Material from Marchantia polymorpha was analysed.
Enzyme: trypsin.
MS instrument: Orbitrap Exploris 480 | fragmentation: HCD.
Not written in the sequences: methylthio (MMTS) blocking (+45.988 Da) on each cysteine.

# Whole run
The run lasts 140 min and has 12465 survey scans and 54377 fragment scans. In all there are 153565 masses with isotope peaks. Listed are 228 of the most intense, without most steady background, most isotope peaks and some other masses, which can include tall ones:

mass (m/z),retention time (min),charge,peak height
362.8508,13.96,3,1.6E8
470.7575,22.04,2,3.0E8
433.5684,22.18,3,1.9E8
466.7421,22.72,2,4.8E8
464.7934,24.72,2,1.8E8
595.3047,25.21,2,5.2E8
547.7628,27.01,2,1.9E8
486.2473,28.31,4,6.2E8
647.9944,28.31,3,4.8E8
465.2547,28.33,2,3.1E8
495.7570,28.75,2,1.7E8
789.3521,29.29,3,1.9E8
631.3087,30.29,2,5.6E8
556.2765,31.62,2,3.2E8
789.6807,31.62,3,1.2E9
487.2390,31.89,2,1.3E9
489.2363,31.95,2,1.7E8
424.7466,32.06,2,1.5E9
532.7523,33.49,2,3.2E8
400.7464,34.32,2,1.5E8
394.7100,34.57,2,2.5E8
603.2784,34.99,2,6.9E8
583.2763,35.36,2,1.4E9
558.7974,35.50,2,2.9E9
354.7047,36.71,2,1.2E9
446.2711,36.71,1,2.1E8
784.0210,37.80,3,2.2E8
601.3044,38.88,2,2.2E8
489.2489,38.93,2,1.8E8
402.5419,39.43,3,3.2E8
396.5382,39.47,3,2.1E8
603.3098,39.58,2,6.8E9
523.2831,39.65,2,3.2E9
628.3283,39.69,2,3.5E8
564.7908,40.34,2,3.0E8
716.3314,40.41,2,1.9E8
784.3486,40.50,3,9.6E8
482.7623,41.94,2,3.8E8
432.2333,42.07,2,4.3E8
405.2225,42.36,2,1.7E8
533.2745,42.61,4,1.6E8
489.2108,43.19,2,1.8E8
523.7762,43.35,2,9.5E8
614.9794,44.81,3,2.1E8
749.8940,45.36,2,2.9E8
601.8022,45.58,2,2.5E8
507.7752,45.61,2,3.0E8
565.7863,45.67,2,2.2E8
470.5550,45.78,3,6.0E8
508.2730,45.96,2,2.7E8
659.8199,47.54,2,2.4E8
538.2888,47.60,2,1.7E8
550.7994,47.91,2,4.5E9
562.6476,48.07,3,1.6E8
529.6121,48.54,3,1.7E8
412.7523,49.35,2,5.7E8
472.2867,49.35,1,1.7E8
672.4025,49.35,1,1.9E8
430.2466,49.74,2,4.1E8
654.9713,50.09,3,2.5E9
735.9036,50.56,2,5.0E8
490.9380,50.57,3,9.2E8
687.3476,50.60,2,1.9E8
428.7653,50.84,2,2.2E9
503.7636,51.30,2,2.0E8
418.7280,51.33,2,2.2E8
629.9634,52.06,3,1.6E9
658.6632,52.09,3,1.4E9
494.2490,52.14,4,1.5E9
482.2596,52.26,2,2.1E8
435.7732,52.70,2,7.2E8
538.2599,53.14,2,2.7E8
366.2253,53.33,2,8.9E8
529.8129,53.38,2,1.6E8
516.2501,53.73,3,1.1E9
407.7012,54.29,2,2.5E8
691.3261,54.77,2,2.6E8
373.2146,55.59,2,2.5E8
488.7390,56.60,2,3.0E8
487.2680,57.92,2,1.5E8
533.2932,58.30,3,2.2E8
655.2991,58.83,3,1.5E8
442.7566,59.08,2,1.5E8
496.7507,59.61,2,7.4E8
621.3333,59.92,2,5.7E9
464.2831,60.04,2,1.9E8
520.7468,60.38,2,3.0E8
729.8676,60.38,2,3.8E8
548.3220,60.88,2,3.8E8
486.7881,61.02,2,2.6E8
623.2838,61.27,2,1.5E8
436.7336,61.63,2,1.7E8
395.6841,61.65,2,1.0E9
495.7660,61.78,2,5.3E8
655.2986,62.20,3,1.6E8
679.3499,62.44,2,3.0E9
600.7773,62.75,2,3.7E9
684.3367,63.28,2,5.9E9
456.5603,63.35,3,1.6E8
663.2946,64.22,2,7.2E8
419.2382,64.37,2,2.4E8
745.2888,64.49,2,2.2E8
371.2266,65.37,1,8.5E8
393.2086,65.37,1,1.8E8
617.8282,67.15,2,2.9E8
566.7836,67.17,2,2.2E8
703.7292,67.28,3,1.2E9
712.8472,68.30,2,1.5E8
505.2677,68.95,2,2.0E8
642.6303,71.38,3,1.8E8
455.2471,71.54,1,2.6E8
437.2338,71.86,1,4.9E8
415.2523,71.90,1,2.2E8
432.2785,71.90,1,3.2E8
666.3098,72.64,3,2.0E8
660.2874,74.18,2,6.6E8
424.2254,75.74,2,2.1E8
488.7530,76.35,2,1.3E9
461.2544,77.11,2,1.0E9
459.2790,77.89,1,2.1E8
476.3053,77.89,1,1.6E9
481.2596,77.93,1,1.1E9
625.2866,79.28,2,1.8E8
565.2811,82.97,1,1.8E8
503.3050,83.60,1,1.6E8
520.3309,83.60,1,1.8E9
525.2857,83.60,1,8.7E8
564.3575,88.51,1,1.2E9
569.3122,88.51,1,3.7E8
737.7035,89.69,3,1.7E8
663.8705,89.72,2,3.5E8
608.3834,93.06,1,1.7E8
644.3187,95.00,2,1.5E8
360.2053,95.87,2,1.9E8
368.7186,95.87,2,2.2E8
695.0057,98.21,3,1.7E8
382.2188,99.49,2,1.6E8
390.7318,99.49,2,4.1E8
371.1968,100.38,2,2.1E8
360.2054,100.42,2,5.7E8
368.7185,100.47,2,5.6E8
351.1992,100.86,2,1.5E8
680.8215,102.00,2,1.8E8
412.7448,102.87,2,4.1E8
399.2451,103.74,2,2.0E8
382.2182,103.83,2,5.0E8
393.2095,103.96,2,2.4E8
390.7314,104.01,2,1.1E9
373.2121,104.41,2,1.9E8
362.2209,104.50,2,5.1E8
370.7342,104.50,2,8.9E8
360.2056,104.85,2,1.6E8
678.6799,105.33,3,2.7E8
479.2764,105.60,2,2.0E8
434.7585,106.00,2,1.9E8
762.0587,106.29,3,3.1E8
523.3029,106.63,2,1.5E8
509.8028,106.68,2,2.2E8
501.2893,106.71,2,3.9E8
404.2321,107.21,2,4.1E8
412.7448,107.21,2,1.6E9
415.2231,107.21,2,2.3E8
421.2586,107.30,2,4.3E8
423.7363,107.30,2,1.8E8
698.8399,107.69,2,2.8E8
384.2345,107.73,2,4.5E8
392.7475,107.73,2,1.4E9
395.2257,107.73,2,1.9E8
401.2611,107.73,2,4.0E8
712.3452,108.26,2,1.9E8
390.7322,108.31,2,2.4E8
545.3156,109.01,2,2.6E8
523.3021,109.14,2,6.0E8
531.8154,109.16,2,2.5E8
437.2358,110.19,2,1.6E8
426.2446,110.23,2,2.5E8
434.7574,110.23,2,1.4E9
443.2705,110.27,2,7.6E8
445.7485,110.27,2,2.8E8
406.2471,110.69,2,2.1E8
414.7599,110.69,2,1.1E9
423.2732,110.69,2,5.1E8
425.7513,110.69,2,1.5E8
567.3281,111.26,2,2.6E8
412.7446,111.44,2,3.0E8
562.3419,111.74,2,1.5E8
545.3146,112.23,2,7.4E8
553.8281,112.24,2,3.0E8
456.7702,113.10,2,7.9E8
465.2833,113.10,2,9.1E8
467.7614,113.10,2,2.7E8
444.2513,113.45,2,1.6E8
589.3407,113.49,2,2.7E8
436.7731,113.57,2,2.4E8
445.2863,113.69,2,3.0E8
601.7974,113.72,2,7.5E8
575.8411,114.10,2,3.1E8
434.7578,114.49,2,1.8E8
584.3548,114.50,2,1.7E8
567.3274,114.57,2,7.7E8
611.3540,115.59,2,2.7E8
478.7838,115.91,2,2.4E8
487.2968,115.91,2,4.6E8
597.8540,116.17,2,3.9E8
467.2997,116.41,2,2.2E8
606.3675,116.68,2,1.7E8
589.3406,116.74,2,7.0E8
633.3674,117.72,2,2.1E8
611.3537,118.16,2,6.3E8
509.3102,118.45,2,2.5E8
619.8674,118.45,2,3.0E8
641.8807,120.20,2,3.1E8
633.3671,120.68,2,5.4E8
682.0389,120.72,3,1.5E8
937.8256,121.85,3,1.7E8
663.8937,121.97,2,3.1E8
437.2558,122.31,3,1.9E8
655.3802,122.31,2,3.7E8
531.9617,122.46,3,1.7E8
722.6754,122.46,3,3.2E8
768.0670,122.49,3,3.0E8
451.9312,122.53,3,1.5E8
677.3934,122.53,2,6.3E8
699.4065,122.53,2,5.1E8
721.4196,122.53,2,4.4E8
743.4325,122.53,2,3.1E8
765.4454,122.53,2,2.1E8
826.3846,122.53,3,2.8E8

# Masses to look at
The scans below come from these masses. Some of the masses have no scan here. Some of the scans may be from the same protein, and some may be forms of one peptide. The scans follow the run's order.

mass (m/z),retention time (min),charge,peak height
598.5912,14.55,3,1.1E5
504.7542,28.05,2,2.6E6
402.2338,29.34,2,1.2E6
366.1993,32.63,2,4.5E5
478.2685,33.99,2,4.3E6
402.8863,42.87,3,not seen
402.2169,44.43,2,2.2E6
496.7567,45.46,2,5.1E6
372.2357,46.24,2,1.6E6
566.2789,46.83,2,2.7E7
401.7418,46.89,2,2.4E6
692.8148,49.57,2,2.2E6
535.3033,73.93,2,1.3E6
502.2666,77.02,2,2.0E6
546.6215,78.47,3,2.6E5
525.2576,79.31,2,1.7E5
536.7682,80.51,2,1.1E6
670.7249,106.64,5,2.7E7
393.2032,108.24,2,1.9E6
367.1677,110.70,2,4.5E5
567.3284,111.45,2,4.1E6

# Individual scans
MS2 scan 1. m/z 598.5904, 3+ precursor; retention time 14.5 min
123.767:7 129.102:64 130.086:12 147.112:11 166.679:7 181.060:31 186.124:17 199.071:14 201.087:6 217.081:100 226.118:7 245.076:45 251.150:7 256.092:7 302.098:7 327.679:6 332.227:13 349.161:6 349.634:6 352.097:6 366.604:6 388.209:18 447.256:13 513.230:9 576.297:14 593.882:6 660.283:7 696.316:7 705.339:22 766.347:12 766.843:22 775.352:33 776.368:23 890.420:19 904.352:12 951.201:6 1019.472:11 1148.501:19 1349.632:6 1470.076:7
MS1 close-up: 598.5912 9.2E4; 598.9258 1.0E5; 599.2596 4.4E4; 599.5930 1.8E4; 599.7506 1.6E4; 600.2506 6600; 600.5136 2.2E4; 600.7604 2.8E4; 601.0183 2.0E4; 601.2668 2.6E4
Labelled peaks: 147.112: y1 | 332.227: y3 | 447.256: y4 | 576.297: y5 | 705.339: y6 | 776.368: y7 | 890.420: y8 | 1019.472: y9 | 1148.501: y10 | 696.316: y12²⁺ | 775.352: y14²⁺ | 245.076: b2 | 302.098: b3 | 904.352: b8 | 129.102: y1-H2O | 130.086: y1-NH3 | 766.347: y14-H2O²⁺ | 766.843: y14-NH3²⁺ | 217.081: a2 | 186.124: internal GK | 201.087: internal AE
Potential peptides:
* DEGTDKEENAEEDGKK, 0.99

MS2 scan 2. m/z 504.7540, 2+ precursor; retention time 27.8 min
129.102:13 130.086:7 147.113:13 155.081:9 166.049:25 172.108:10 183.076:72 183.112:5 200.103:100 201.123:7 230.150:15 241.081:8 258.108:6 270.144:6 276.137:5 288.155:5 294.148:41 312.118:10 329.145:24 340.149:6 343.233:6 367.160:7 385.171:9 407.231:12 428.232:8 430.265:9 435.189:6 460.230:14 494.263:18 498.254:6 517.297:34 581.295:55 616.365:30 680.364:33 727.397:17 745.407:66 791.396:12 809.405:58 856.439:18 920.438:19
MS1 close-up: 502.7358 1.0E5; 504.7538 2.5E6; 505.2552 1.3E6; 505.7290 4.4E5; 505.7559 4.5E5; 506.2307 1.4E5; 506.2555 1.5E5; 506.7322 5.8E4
Labelled peaks: 147.113: y1 | 294.148: y2 | 407.231: y3 | 494.263: y4 | 581.295: y5 | 680.364: y6 | 809.405: y7 | 200.103: b2 | 329.145: b3 | 129.102: y1-H2O | 130.086: y1-NH3 | 230.150: y2-CH4SO | 276.137: y2-H2O | 343.233: y3-CH4SO | 430.265: y4-CH4SO | 517.297: y5-CH4SO | 616.365: y6-CH4SO | 745.407: y7-CH4SO | 791.396: y7-H2O | 920.438: y8-NH3 | 460.230: y8-H2O²⁺ | 183.076: b2-NH3 | 312.118: b3-NH3 | 172.108: a2 | 183.112: internal SL-H2O | 201.123: internal SL | 258.108: internal QE | 270.144: internal SSL-H2O | 288.155: internal SSL | 435.189: internal SSLM(ox)
Potential peptides:
* AQEVSSLM(ox)K, 0.99

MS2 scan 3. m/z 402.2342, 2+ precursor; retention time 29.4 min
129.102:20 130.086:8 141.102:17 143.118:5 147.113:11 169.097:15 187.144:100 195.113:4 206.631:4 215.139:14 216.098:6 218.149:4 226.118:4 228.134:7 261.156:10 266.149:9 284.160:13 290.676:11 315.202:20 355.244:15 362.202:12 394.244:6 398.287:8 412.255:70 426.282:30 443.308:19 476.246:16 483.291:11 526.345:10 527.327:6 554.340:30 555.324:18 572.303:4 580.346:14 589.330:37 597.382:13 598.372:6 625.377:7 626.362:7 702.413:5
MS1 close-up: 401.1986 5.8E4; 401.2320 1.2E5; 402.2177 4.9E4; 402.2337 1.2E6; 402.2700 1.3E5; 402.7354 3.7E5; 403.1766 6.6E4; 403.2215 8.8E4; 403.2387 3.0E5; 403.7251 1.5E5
Labelled peaks: 147.113: y1 | 261.156: y2 | 362.202: y3 | 476.246: y4 | 589.330: y5 | 702.413: y6 | 215.139: b2 | 129.102: y1-H2O | 130.086: y1-NH3 | 572.303: y5-NH3 | 187.144: a2
Potential peptides:
* TLLNTNK, 0.99
Probable co-eluting peptide: RVVAQAPAPPAK (3+, m/z 402.24): 218.149: y2 | 315.202: y3 | 355.244: b3 | 412.255: y4 | 426.282: b4 | 483.291: y5 | 554.340: b5 | 580.346: y6 | 625.377: b6

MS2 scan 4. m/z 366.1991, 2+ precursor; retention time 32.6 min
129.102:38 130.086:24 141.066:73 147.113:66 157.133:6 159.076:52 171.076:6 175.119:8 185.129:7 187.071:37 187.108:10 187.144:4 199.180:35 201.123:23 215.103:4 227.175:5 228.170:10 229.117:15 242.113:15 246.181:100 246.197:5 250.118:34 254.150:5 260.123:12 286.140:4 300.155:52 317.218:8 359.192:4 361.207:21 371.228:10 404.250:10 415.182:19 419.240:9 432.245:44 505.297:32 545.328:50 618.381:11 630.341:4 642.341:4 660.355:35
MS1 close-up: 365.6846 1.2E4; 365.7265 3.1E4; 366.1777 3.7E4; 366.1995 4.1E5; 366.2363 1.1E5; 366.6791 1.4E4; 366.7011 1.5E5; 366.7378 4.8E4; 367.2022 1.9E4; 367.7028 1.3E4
Labelled peaks: 147.113: y1 | 246.181: y2 | 361.207: y3 | 432.245: y4 | 545.328: y5 | 660.355: y6 | 187.071: b2 | 300.155: b3 | 129.102: y1-H2O | 130.086: y1-NH3 | 228.170: y2-H2O | 642.341: y6-H2O | 159.076: a2 | 157.133: internal LA-CO | 185.129: internal LA | 187.108: internal DV-CO | 201.123: internal DL-CO | 215.103: internal DV | 229.117: internal DL | 286.140: internal ADV | 415.182: internal DLAD
Potential peptides:
* ADLADVK, 0.99

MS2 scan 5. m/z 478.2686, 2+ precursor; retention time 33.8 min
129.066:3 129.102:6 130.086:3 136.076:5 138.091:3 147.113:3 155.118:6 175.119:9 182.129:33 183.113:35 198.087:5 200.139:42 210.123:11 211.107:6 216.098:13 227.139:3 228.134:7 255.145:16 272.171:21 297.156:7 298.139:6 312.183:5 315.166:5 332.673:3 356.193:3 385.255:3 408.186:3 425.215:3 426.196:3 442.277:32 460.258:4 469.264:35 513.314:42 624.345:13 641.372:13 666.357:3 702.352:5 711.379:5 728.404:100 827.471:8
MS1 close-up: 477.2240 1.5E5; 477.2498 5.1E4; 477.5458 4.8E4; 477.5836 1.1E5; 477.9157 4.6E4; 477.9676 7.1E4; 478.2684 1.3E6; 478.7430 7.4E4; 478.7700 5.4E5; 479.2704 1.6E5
Labelled peaks: 175.119: y1 | 272.171: y2 | 385.255: y3 | 442.277: y4 | 513.314: y5 | 641.372: y6 | 728.404: y7 | 827.471: y8 | 228.134: b2 | 315.166: b3 | 255.145: y2-NH3 | 624.345: y6-NH3 | 711.379: y7-NH3 | 356.193: y7-NH3²⁺ | 210.123: b2-H2O | 211.107: b2-NH3 | 297.156: b3-H2O | 298.139: b3-NH3 | 425.215: b4-H2O | 426.196: b4-NH3 | 666.357: b7-H2O | 200.139: a2 | 469.264: p-H2O²⁺ | 129.066: internal AG | 198.087: internal SQ-H2O | 216.098: internal SQ
Potential peptides:
* QVSQAGLPR, 0.99

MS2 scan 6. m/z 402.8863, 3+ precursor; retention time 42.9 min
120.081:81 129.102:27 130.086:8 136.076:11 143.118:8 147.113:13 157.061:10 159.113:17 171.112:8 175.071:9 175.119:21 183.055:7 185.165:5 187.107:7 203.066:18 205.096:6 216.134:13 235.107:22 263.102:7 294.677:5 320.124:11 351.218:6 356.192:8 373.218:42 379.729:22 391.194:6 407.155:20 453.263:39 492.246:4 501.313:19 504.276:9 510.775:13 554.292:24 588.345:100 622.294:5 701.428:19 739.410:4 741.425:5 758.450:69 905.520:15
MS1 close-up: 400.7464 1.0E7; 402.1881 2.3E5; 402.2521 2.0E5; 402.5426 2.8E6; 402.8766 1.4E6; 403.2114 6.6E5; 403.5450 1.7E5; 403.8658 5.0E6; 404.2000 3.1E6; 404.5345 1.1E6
Labelled peaks: 175.119: y1 | 373.218: y3 | 501.313: y4 | 588.345: y5 | 294.677: y5²⁺ | 701.428: y6 | 351.218: y6²⁺ | 758.450: y7 | 379.729: y7²⁺ | 905.520: y8 | 453.263: y8²⁺ | 510.775: y9²⁺ | 554.292: y10²⁺ | 187.107: b2 | 356.192: y3-NH3 | 741.425: y7-NH3 | 159.113: a2 | 143.118: internal GI-CO | 171.112: internal GI | 175.071: internal SD-CO | 203.066: internal SD | 205.096: internal FG | 216.134: internal SK | 235.107: internal DF-CO | 263.102: internal DF | 320.124: internal DFG | 407.155: internal SDFG | 120.081: Imm-F
Potential peptides:
* VSDFGISKPTR, 0.99

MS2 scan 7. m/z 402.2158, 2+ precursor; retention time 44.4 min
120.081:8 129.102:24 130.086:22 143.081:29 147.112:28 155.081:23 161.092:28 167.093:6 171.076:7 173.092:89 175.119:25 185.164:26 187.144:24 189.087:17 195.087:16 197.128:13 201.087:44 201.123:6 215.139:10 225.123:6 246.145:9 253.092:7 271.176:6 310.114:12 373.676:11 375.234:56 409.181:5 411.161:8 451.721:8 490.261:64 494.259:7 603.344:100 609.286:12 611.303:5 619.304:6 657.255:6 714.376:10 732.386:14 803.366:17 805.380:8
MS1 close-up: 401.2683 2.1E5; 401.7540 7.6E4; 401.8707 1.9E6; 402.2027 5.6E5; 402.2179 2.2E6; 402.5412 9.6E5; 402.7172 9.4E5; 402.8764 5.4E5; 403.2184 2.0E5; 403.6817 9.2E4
Labelled peaks: 175.119: y1 | 375.234: y3 | 490.261: y4 | 603.344: y5 | 732.386: y6 | 201.087: b2 | 271.176: y2-NH3 | 714.376: y6-H2O | 611.303: b6-H2O | 173.092: a2 | 201.123: internal SL
Potential peptides:
* AELDSLR, 0.98

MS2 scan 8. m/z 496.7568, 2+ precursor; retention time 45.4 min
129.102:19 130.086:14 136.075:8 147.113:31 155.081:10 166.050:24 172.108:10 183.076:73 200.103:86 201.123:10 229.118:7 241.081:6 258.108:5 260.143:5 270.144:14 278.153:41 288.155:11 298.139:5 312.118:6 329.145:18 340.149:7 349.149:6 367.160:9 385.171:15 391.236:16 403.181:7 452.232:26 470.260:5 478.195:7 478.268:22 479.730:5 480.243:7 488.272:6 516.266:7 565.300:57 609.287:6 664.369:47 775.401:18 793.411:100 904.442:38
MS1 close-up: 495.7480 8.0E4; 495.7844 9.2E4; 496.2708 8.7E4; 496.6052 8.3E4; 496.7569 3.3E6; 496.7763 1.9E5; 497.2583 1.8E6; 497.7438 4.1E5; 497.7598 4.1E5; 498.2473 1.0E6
Against scan 2, the neutral mass is about 15.99 Da lighter. Recurring here: that scan's b2, b3 and y1. Shifted by that mass: that scan's y2 to 278.153, y3 to 391.236, y4 to 478.268, y5 to 565.300, y6 to 664.369.
Labelled peaks: 147.113: y1 | 278.153: y2 | 391.236: y3 | 478.268: y4 | 565.300: y5 | 664.369: y6 | 793.411: y7 | 200.103: b2 | 329.145: b3 | 129.102: y1-H2O | 130.086: y1-NH3 | 260.143: y2-H2O | 775.401: y7-H2O | 904.442: y8-NH3 | 452.232: y8-H2O²⁺ | 183.076: b2-NH3 | 312.118: b3-NH3 | 172.108: a2 | 201.123: internal SL | 229.118: internal EV | 258.108: internal QE | 270.144: internal SSL-H2O | 288.155: internal SSL | 403.181: internal EVSS
Potential peptides:
* AQEVSSLMK, 0.99

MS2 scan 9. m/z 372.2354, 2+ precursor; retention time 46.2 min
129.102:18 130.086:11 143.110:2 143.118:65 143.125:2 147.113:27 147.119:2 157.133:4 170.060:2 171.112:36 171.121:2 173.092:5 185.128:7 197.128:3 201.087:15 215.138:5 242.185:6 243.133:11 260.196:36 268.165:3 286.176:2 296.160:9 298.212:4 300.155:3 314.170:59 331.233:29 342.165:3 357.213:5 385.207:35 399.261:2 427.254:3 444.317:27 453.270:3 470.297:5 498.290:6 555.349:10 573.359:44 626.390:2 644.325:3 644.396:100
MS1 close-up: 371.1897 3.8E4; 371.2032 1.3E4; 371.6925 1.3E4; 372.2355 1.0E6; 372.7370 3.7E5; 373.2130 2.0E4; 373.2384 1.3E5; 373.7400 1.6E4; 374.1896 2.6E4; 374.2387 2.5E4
Labelled peaks: 147.113: y1 | 260.196: y2 | 331.233: y3 | 444.317: y4 | 573.359: y5 | 644.396: y6 | 171.112: b2 | 300.155: b3 | 129.102: y1-H2O | 130.086: y1-NH3 | 242.185: y2-H2O | 555.349: y5-H2O | 626.390: y6-H2O | 143.118: a2 | 157.133: internal LA-CO | 173.092: internal AE-CO | 185.128: internal LA | 201.087: internal AE | 215.138: internal EL-CO | 243.133: internal EL | 296.160: internal AEL-H2O | 298.212: internal LAL | 314.170: internal AEL | 385.207: internal AELA | 427.254: internal ELAL
Potential peptides:
* VAELALK, 0.99

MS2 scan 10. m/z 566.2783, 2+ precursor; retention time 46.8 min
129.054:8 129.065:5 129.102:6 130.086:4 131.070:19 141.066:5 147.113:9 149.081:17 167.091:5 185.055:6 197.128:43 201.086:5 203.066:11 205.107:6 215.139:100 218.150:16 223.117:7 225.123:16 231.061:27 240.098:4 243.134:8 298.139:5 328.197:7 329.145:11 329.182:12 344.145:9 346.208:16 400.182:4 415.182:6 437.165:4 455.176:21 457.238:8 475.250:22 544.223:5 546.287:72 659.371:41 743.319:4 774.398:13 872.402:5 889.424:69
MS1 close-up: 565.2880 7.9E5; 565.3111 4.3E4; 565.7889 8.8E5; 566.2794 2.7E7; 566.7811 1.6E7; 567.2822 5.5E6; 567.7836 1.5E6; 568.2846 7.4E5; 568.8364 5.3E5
Labelled peaks: -
Potential peptides: not identified
Part of the spectrum fits: ELNDIAEQAK (2+, m/z 565.79): 147.113: y1 | 218.150: y2 | 243.134: b2 | 346.208: y3 | 475.250: y4 | 546.287: y5 | 659.371: y6 | 774.398: y7

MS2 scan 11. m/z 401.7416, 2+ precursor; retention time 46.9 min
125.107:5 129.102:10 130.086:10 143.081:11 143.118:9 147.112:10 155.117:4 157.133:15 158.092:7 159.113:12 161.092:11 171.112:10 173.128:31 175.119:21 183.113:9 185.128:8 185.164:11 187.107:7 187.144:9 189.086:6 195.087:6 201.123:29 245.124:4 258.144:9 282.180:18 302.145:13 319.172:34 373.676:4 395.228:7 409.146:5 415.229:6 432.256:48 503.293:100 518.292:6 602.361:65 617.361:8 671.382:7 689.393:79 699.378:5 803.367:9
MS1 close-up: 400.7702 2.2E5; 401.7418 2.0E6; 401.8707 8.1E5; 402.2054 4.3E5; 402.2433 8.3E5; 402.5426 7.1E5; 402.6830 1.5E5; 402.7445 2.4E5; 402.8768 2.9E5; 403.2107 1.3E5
Labelled peaks: 175.119: y1 | 319.172: y3 | 432.256: y4 | 503.293: y5 | 602.361: y6 | 689.393: y7 | 201.123: b2 | 158.092: y1-NH3 | 245.124: y2-NH3 | 302.145: y3-NH3 | 415.229: y4-NH3 | 671.382: y7-H2O | 183.113: b2-H2O | 282.180: b3-H2O | 173.128: a2 | 143.118: internal VA-CO | 157.133: internal AI-CO | 159.113: internal SV-CO | 171.112: internal VA | 185.128: internal AI | 187.107: internal SV | 258.144: internal SVA
Potential peptides:
* LSVAIGSR, 0.99

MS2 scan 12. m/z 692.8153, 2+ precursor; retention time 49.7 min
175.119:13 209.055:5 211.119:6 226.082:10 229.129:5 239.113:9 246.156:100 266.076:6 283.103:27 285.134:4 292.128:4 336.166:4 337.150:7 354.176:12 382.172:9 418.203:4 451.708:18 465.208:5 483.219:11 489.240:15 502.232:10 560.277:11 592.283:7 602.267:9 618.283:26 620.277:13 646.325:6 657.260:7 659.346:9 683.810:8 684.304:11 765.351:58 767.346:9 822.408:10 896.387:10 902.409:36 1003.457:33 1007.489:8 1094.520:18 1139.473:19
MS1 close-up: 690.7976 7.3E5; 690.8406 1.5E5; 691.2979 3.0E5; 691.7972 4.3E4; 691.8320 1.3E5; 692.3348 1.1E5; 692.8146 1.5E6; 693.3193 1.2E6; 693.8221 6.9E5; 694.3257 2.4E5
Labelled peaks: 175.119: y1 | 246.156: y2 | 418.203: y4 | 489.240: y5 | 618.283: y6 | 765.351: y7 | 902.409: y8 | 451.708: y8²⁺ | 1003.457: y9 | 502.232: y9²⁺ | 226.082: b2 | 283.103: b3 | 382.172: b4 | 483.219: b5 | 620.277: b6 | 767.346: b7 | 896.387: b8 | 1139.473: b11 | 229.129: y2-NH3 | 209.055: b2-NH3 | 266.076: b3-NH3 | 465.208: b5-H2O | 602.267: b6-H2O | 354.176: a4 | 592.283: a6 | 683.810: p-H2O²⁺ | 684.304: p-NH3²⁺ | 211.119: internal TH-CO | 239.113: internal TH | 285.134: internal HF
Potential peptides:
* (pyro)-QNGVTHFEAGDAR, 0.99

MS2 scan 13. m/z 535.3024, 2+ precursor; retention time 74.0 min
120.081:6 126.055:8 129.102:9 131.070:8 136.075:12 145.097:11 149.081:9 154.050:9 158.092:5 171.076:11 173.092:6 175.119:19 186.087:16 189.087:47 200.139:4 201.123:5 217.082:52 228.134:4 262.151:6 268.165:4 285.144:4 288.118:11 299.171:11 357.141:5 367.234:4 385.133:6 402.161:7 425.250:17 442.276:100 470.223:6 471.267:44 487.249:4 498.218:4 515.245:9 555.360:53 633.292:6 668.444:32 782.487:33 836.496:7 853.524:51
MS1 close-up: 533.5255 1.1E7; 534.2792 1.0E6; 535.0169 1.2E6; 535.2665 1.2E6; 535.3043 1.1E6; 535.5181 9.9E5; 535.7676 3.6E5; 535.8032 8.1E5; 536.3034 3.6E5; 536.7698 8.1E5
Labelled peaks: 175.119: y1 | 442.276: y4 | 555.360: y5 | 668.444: y6 | 782.487: y7 | 853.524: y8 | 217.082: b2 | 288.118: b3 | 402.161: b4 | 515.245: b5 | 158.092: y1-NH3 | 425.250: y4-NH3 | 836.496: y8-NH3 | 385.133: b4-NH3 | 498.218: b5-NH3 | 189.087: a2 | 487.249: a5 | 186.087: internal AN | 200.139: internal NL-CO | 228.134: internal NL | 268.165: internal LPG | 299.171: internal ANL
Potential peptides:
* SEANLLPGLR, 0.99

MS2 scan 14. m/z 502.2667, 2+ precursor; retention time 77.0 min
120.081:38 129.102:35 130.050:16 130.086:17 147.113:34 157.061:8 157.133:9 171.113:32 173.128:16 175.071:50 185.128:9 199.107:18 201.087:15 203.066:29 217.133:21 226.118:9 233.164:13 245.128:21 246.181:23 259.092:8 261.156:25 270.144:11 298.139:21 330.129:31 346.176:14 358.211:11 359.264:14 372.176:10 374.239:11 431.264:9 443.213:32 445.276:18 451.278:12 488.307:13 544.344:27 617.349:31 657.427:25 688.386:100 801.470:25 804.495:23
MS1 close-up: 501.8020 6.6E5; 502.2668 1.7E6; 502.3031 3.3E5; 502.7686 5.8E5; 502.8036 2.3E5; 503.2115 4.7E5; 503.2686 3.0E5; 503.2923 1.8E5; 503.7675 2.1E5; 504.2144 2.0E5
Labelled peaks: 147.113: y1 | 246.181: y2 | 359.264: y3 | 488.307: y4 | 617.349: y5 | 688.386: y6 | 801.470: y7 | 203.066: b2 | 129.102: y1-H2O | 130.086: y1-NH3 | 298.139: b3-H2O | 175.071: a2 | 157.133: internal LA-CO | 185.128: internal LA | 201.087: internal AE | 259.092: internal EE | 330.129: internal AEE | 372.176: internal EEL | 443.213: internal LAEE
Potential peptides:
* DSLAEELVK, 0.99
Probable co-eluting peptide: TPFIVALNK (2+, m/z 501.80): 199.107: b2 | 261.156: y2 | 346.176: b3 | 374.239: y3 | 445.276: y4 | 544.344: y5 | 657.427: y6 | 804.495: y7

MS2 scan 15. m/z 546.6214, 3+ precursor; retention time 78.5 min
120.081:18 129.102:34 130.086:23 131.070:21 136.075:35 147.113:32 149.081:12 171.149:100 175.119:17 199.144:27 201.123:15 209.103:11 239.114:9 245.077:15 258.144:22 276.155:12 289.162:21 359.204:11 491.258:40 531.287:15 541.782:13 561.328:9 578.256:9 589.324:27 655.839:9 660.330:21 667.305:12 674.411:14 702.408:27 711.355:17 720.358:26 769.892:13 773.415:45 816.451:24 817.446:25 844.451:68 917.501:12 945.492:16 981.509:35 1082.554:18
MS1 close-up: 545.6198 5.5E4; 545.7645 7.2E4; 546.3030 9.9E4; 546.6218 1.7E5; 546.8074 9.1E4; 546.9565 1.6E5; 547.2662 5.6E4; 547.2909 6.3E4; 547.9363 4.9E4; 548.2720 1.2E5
Labelled peaks: 175.119: y1 | 289.162: y2 | 531.287: y4 | 660.330: y5 | 773.415: y6 | 844.451: y7 | 981.509: y8 | 491.258: y8²⁺ | 1082.554: y9 | 541.782: y9²⁺ | 655.839: y11²⁺ | 720.358: y12²⁺ | 769.892: y13²⁺ | 199.144: b2 | 589.324: y10-H2O²⁺ | 711.355: y12-H2O²⁺ | 171.149: a2 | 209.103: internal HA | 239.114: internal TH | 245.077: internal ED
Potential peptides:
* VVEDLTHALEIENR, 0.99

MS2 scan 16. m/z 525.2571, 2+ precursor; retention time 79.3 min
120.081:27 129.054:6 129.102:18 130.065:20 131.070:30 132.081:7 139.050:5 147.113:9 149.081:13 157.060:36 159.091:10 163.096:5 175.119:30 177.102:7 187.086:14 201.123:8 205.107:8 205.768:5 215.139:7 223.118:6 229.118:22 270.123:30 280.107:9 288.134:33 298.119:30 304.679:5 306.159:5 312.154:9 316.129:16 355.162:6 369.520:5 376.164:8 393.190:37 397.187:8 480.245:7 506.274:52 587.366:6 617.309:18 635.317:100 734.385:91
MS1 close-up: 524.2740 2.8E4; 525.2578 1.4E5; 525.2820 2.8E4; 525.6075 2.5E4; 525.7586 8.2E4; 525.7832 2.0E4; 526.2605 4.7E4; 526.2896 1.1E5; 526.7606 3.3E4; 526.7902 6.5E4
Labelled peaks: 175.119: y1 | 306.159: y2 | 393.190: y3 | 506.274: y4 | 635.317: y5 | 734.385: y6 | 316.129: b2 | 376.164: y3-NH3 | 617.309: y5-H2O | 298.119: b2-H2O | 397.187: b3-H2O | 288.134: a2 | 201.123: internal IS | 229.118: internal VE | 159.091: Imm-W
Potential peptides:
* EWVEISMR, 0.99

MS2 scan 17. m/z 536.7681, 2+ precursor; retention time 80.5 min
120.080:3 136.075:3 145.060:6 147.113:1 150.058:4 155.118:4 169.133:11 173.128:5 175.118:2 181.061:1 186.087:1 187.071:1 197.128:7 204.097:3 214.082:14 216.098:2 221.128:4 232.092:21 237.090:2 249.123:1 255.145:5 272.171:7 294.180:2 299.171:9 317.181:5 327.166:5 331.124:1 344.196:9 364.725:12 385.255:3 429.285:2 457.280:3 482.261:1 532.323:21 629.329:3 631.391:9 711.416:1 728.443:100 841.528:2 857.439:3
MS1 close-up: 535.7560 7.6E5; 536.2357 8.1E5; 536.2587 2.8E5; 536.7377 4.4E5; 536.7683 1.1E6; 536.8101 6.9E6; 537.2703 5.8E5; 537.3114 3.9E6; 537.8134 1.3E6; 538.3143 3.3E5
Labelled peaks: 147.113: y1 | 294.180: y2 | 629.329: y5 | 857.439: y7 | 216.098: b2 | 331.124: b3 | 120.080: Imm-F
Potential peptides:
* QSDITSFFK, 0.75
* none of these, 0.25
Probable co-eluting peptide: SGSIPVFIPR (2+, m/z 536.81): 145.060: b2 | 175.118: y1 | 232.092: b3 | 272.171: y2 | 385.255: y3 | 532.323: y4 | 631.391: y5 | 728.443: y6 | 841.528: y7

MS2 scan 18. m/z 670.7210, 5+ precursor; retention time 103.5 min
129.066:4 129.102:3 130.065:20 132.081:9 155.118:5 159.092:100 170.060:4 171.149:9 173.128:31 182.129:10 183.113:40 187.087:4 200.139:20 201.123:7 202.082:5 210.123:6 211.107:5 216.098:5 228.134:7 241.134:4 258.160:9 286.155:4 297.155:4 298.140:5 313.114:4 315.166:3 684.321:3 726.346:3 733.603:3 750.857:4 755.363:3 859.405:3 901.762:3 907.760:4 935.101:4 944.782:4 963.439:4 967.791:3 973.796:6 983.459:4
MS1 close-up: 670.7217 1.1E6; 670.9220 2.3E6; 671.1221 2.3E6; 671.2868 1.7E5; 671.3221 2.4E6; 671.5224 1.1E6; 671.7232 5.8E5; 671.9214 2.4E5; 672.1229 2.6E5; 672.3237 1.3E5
Labelled peaks: -
Potential peptides: unassigned

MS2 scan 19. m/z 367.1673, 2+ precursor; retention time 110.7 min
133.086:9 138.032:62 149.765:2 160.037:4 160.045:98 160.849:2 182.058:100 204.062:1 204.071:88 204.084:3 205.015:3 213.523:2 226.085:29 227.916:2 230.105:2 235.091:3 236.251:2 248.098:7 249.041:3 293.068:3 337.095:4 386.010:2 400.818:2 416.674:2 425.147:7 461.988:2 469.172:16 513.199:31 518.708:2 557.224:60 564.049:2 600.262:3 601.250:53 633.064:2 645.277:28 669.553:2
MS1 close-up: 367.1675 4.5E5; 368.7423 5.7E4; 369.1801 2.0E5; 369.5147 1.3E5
Labelled peaks: -
Potential peptides: not identified

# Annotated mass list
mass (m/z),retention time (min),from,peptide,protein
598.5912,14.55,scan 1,DEGTDKEENAEEDGKK,RRM domain-containing protein (A0A176WNL9)
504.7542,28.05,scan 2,AQEVSSLM(ox)K,"Photosystem I reaction center subunit V, chloroplastic (A0A176VEM1)"
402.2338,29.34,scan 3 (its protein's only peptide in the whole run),TLLNTNK,Uncharacterized protein (A0A176WN56) (rests on one peptide)
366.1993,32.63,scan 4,ADLADVK,TATA element modulatory factor 1 TATA binding domain-containing protein (A0A2R6XIP2)
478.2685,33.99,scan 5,QVSQAGLPR,"Photosystem I reaction center subunit V, chloroplastic (A0A176VEM1)"
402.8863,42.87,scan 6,VSDFGISKPTR,non-specific serine/threonine protein kinase (A0A176VTL0)
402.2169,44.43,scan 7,AELDSLR,TATA element modulatory factor 1 TATA binding domain-containing protein (A0A2R6XIP2)
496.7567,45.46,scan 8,AQEVSSLMK,"Photosystem I reaction center subunit V, chloroplastic (A0A176VEM1)"
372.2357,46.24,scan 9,VAELALK,non-specific serine/threonine protein kinase (A0A176VTL0)
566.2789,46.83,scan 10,unassigned,-
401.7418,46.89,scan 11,LSVAIGSR,TATA element modulatory factor 1 TATA binding domain-containing protein (A0A2R6XIP2)
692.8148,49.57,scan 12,(pyro)-QNGVTHFEAGDAR,"Photosystem I reaction center subunit V, chloroplastic (A0A176VEM1)"
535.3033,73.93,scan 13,SEANLLPGLR,TATA element modulatory factor 1 TATA binding domain-containing protein (A0A2R6XIP2)
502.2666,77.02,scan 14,DSLAEELVK,TATA element modulatory factor 1 TATA binding domain-containing protein (A0A2R6XIP2)
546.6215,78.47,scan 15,VVEDLTHALEIENR,non-specific serine/threonine protein kinase (A0A176VTL0)
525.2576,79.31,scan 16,EWVEISMR,non-specific serine/threonine protein kinase (A0A176VTL0)
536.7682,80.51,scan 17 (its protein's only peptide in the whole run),QSDITSFFK (uncertain),"XPG-I domain-containing protein (A0A176WP21), if the peptide is right (rests on one peptide)"
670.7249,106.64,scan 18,unassigned,-
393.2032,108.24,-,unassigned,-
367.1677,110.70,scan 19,unassigned,-
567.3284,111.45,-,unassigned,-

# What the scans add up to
- Scans 2, 5, 8 and 12: 3 peptides of Photosystem I reaction center subunit V, chloroplastic (AXG93_698s1270, A0A176VEM1). These scans cover residues 147-177 of its 215 residues.
- Scans 4, 7, 11, 13 and 14: 5 peptides of TATA element modulatory factor 1 TATA binding domain-containing protein (MARPO_0013s0180, A0A2R6XIP2). These scans cover residues 868-876, 886-902, 924-930 and 947-954 of its 954 residues.
- Scans 6, 9, 15 and 16: 4 peptides of non-specific serine/threonine protein kinase (AXG93_285s1220, A0A176VTL0). These scans cover residues 797-807, 873-880, 904-910 and 925-938 of its 980 residues.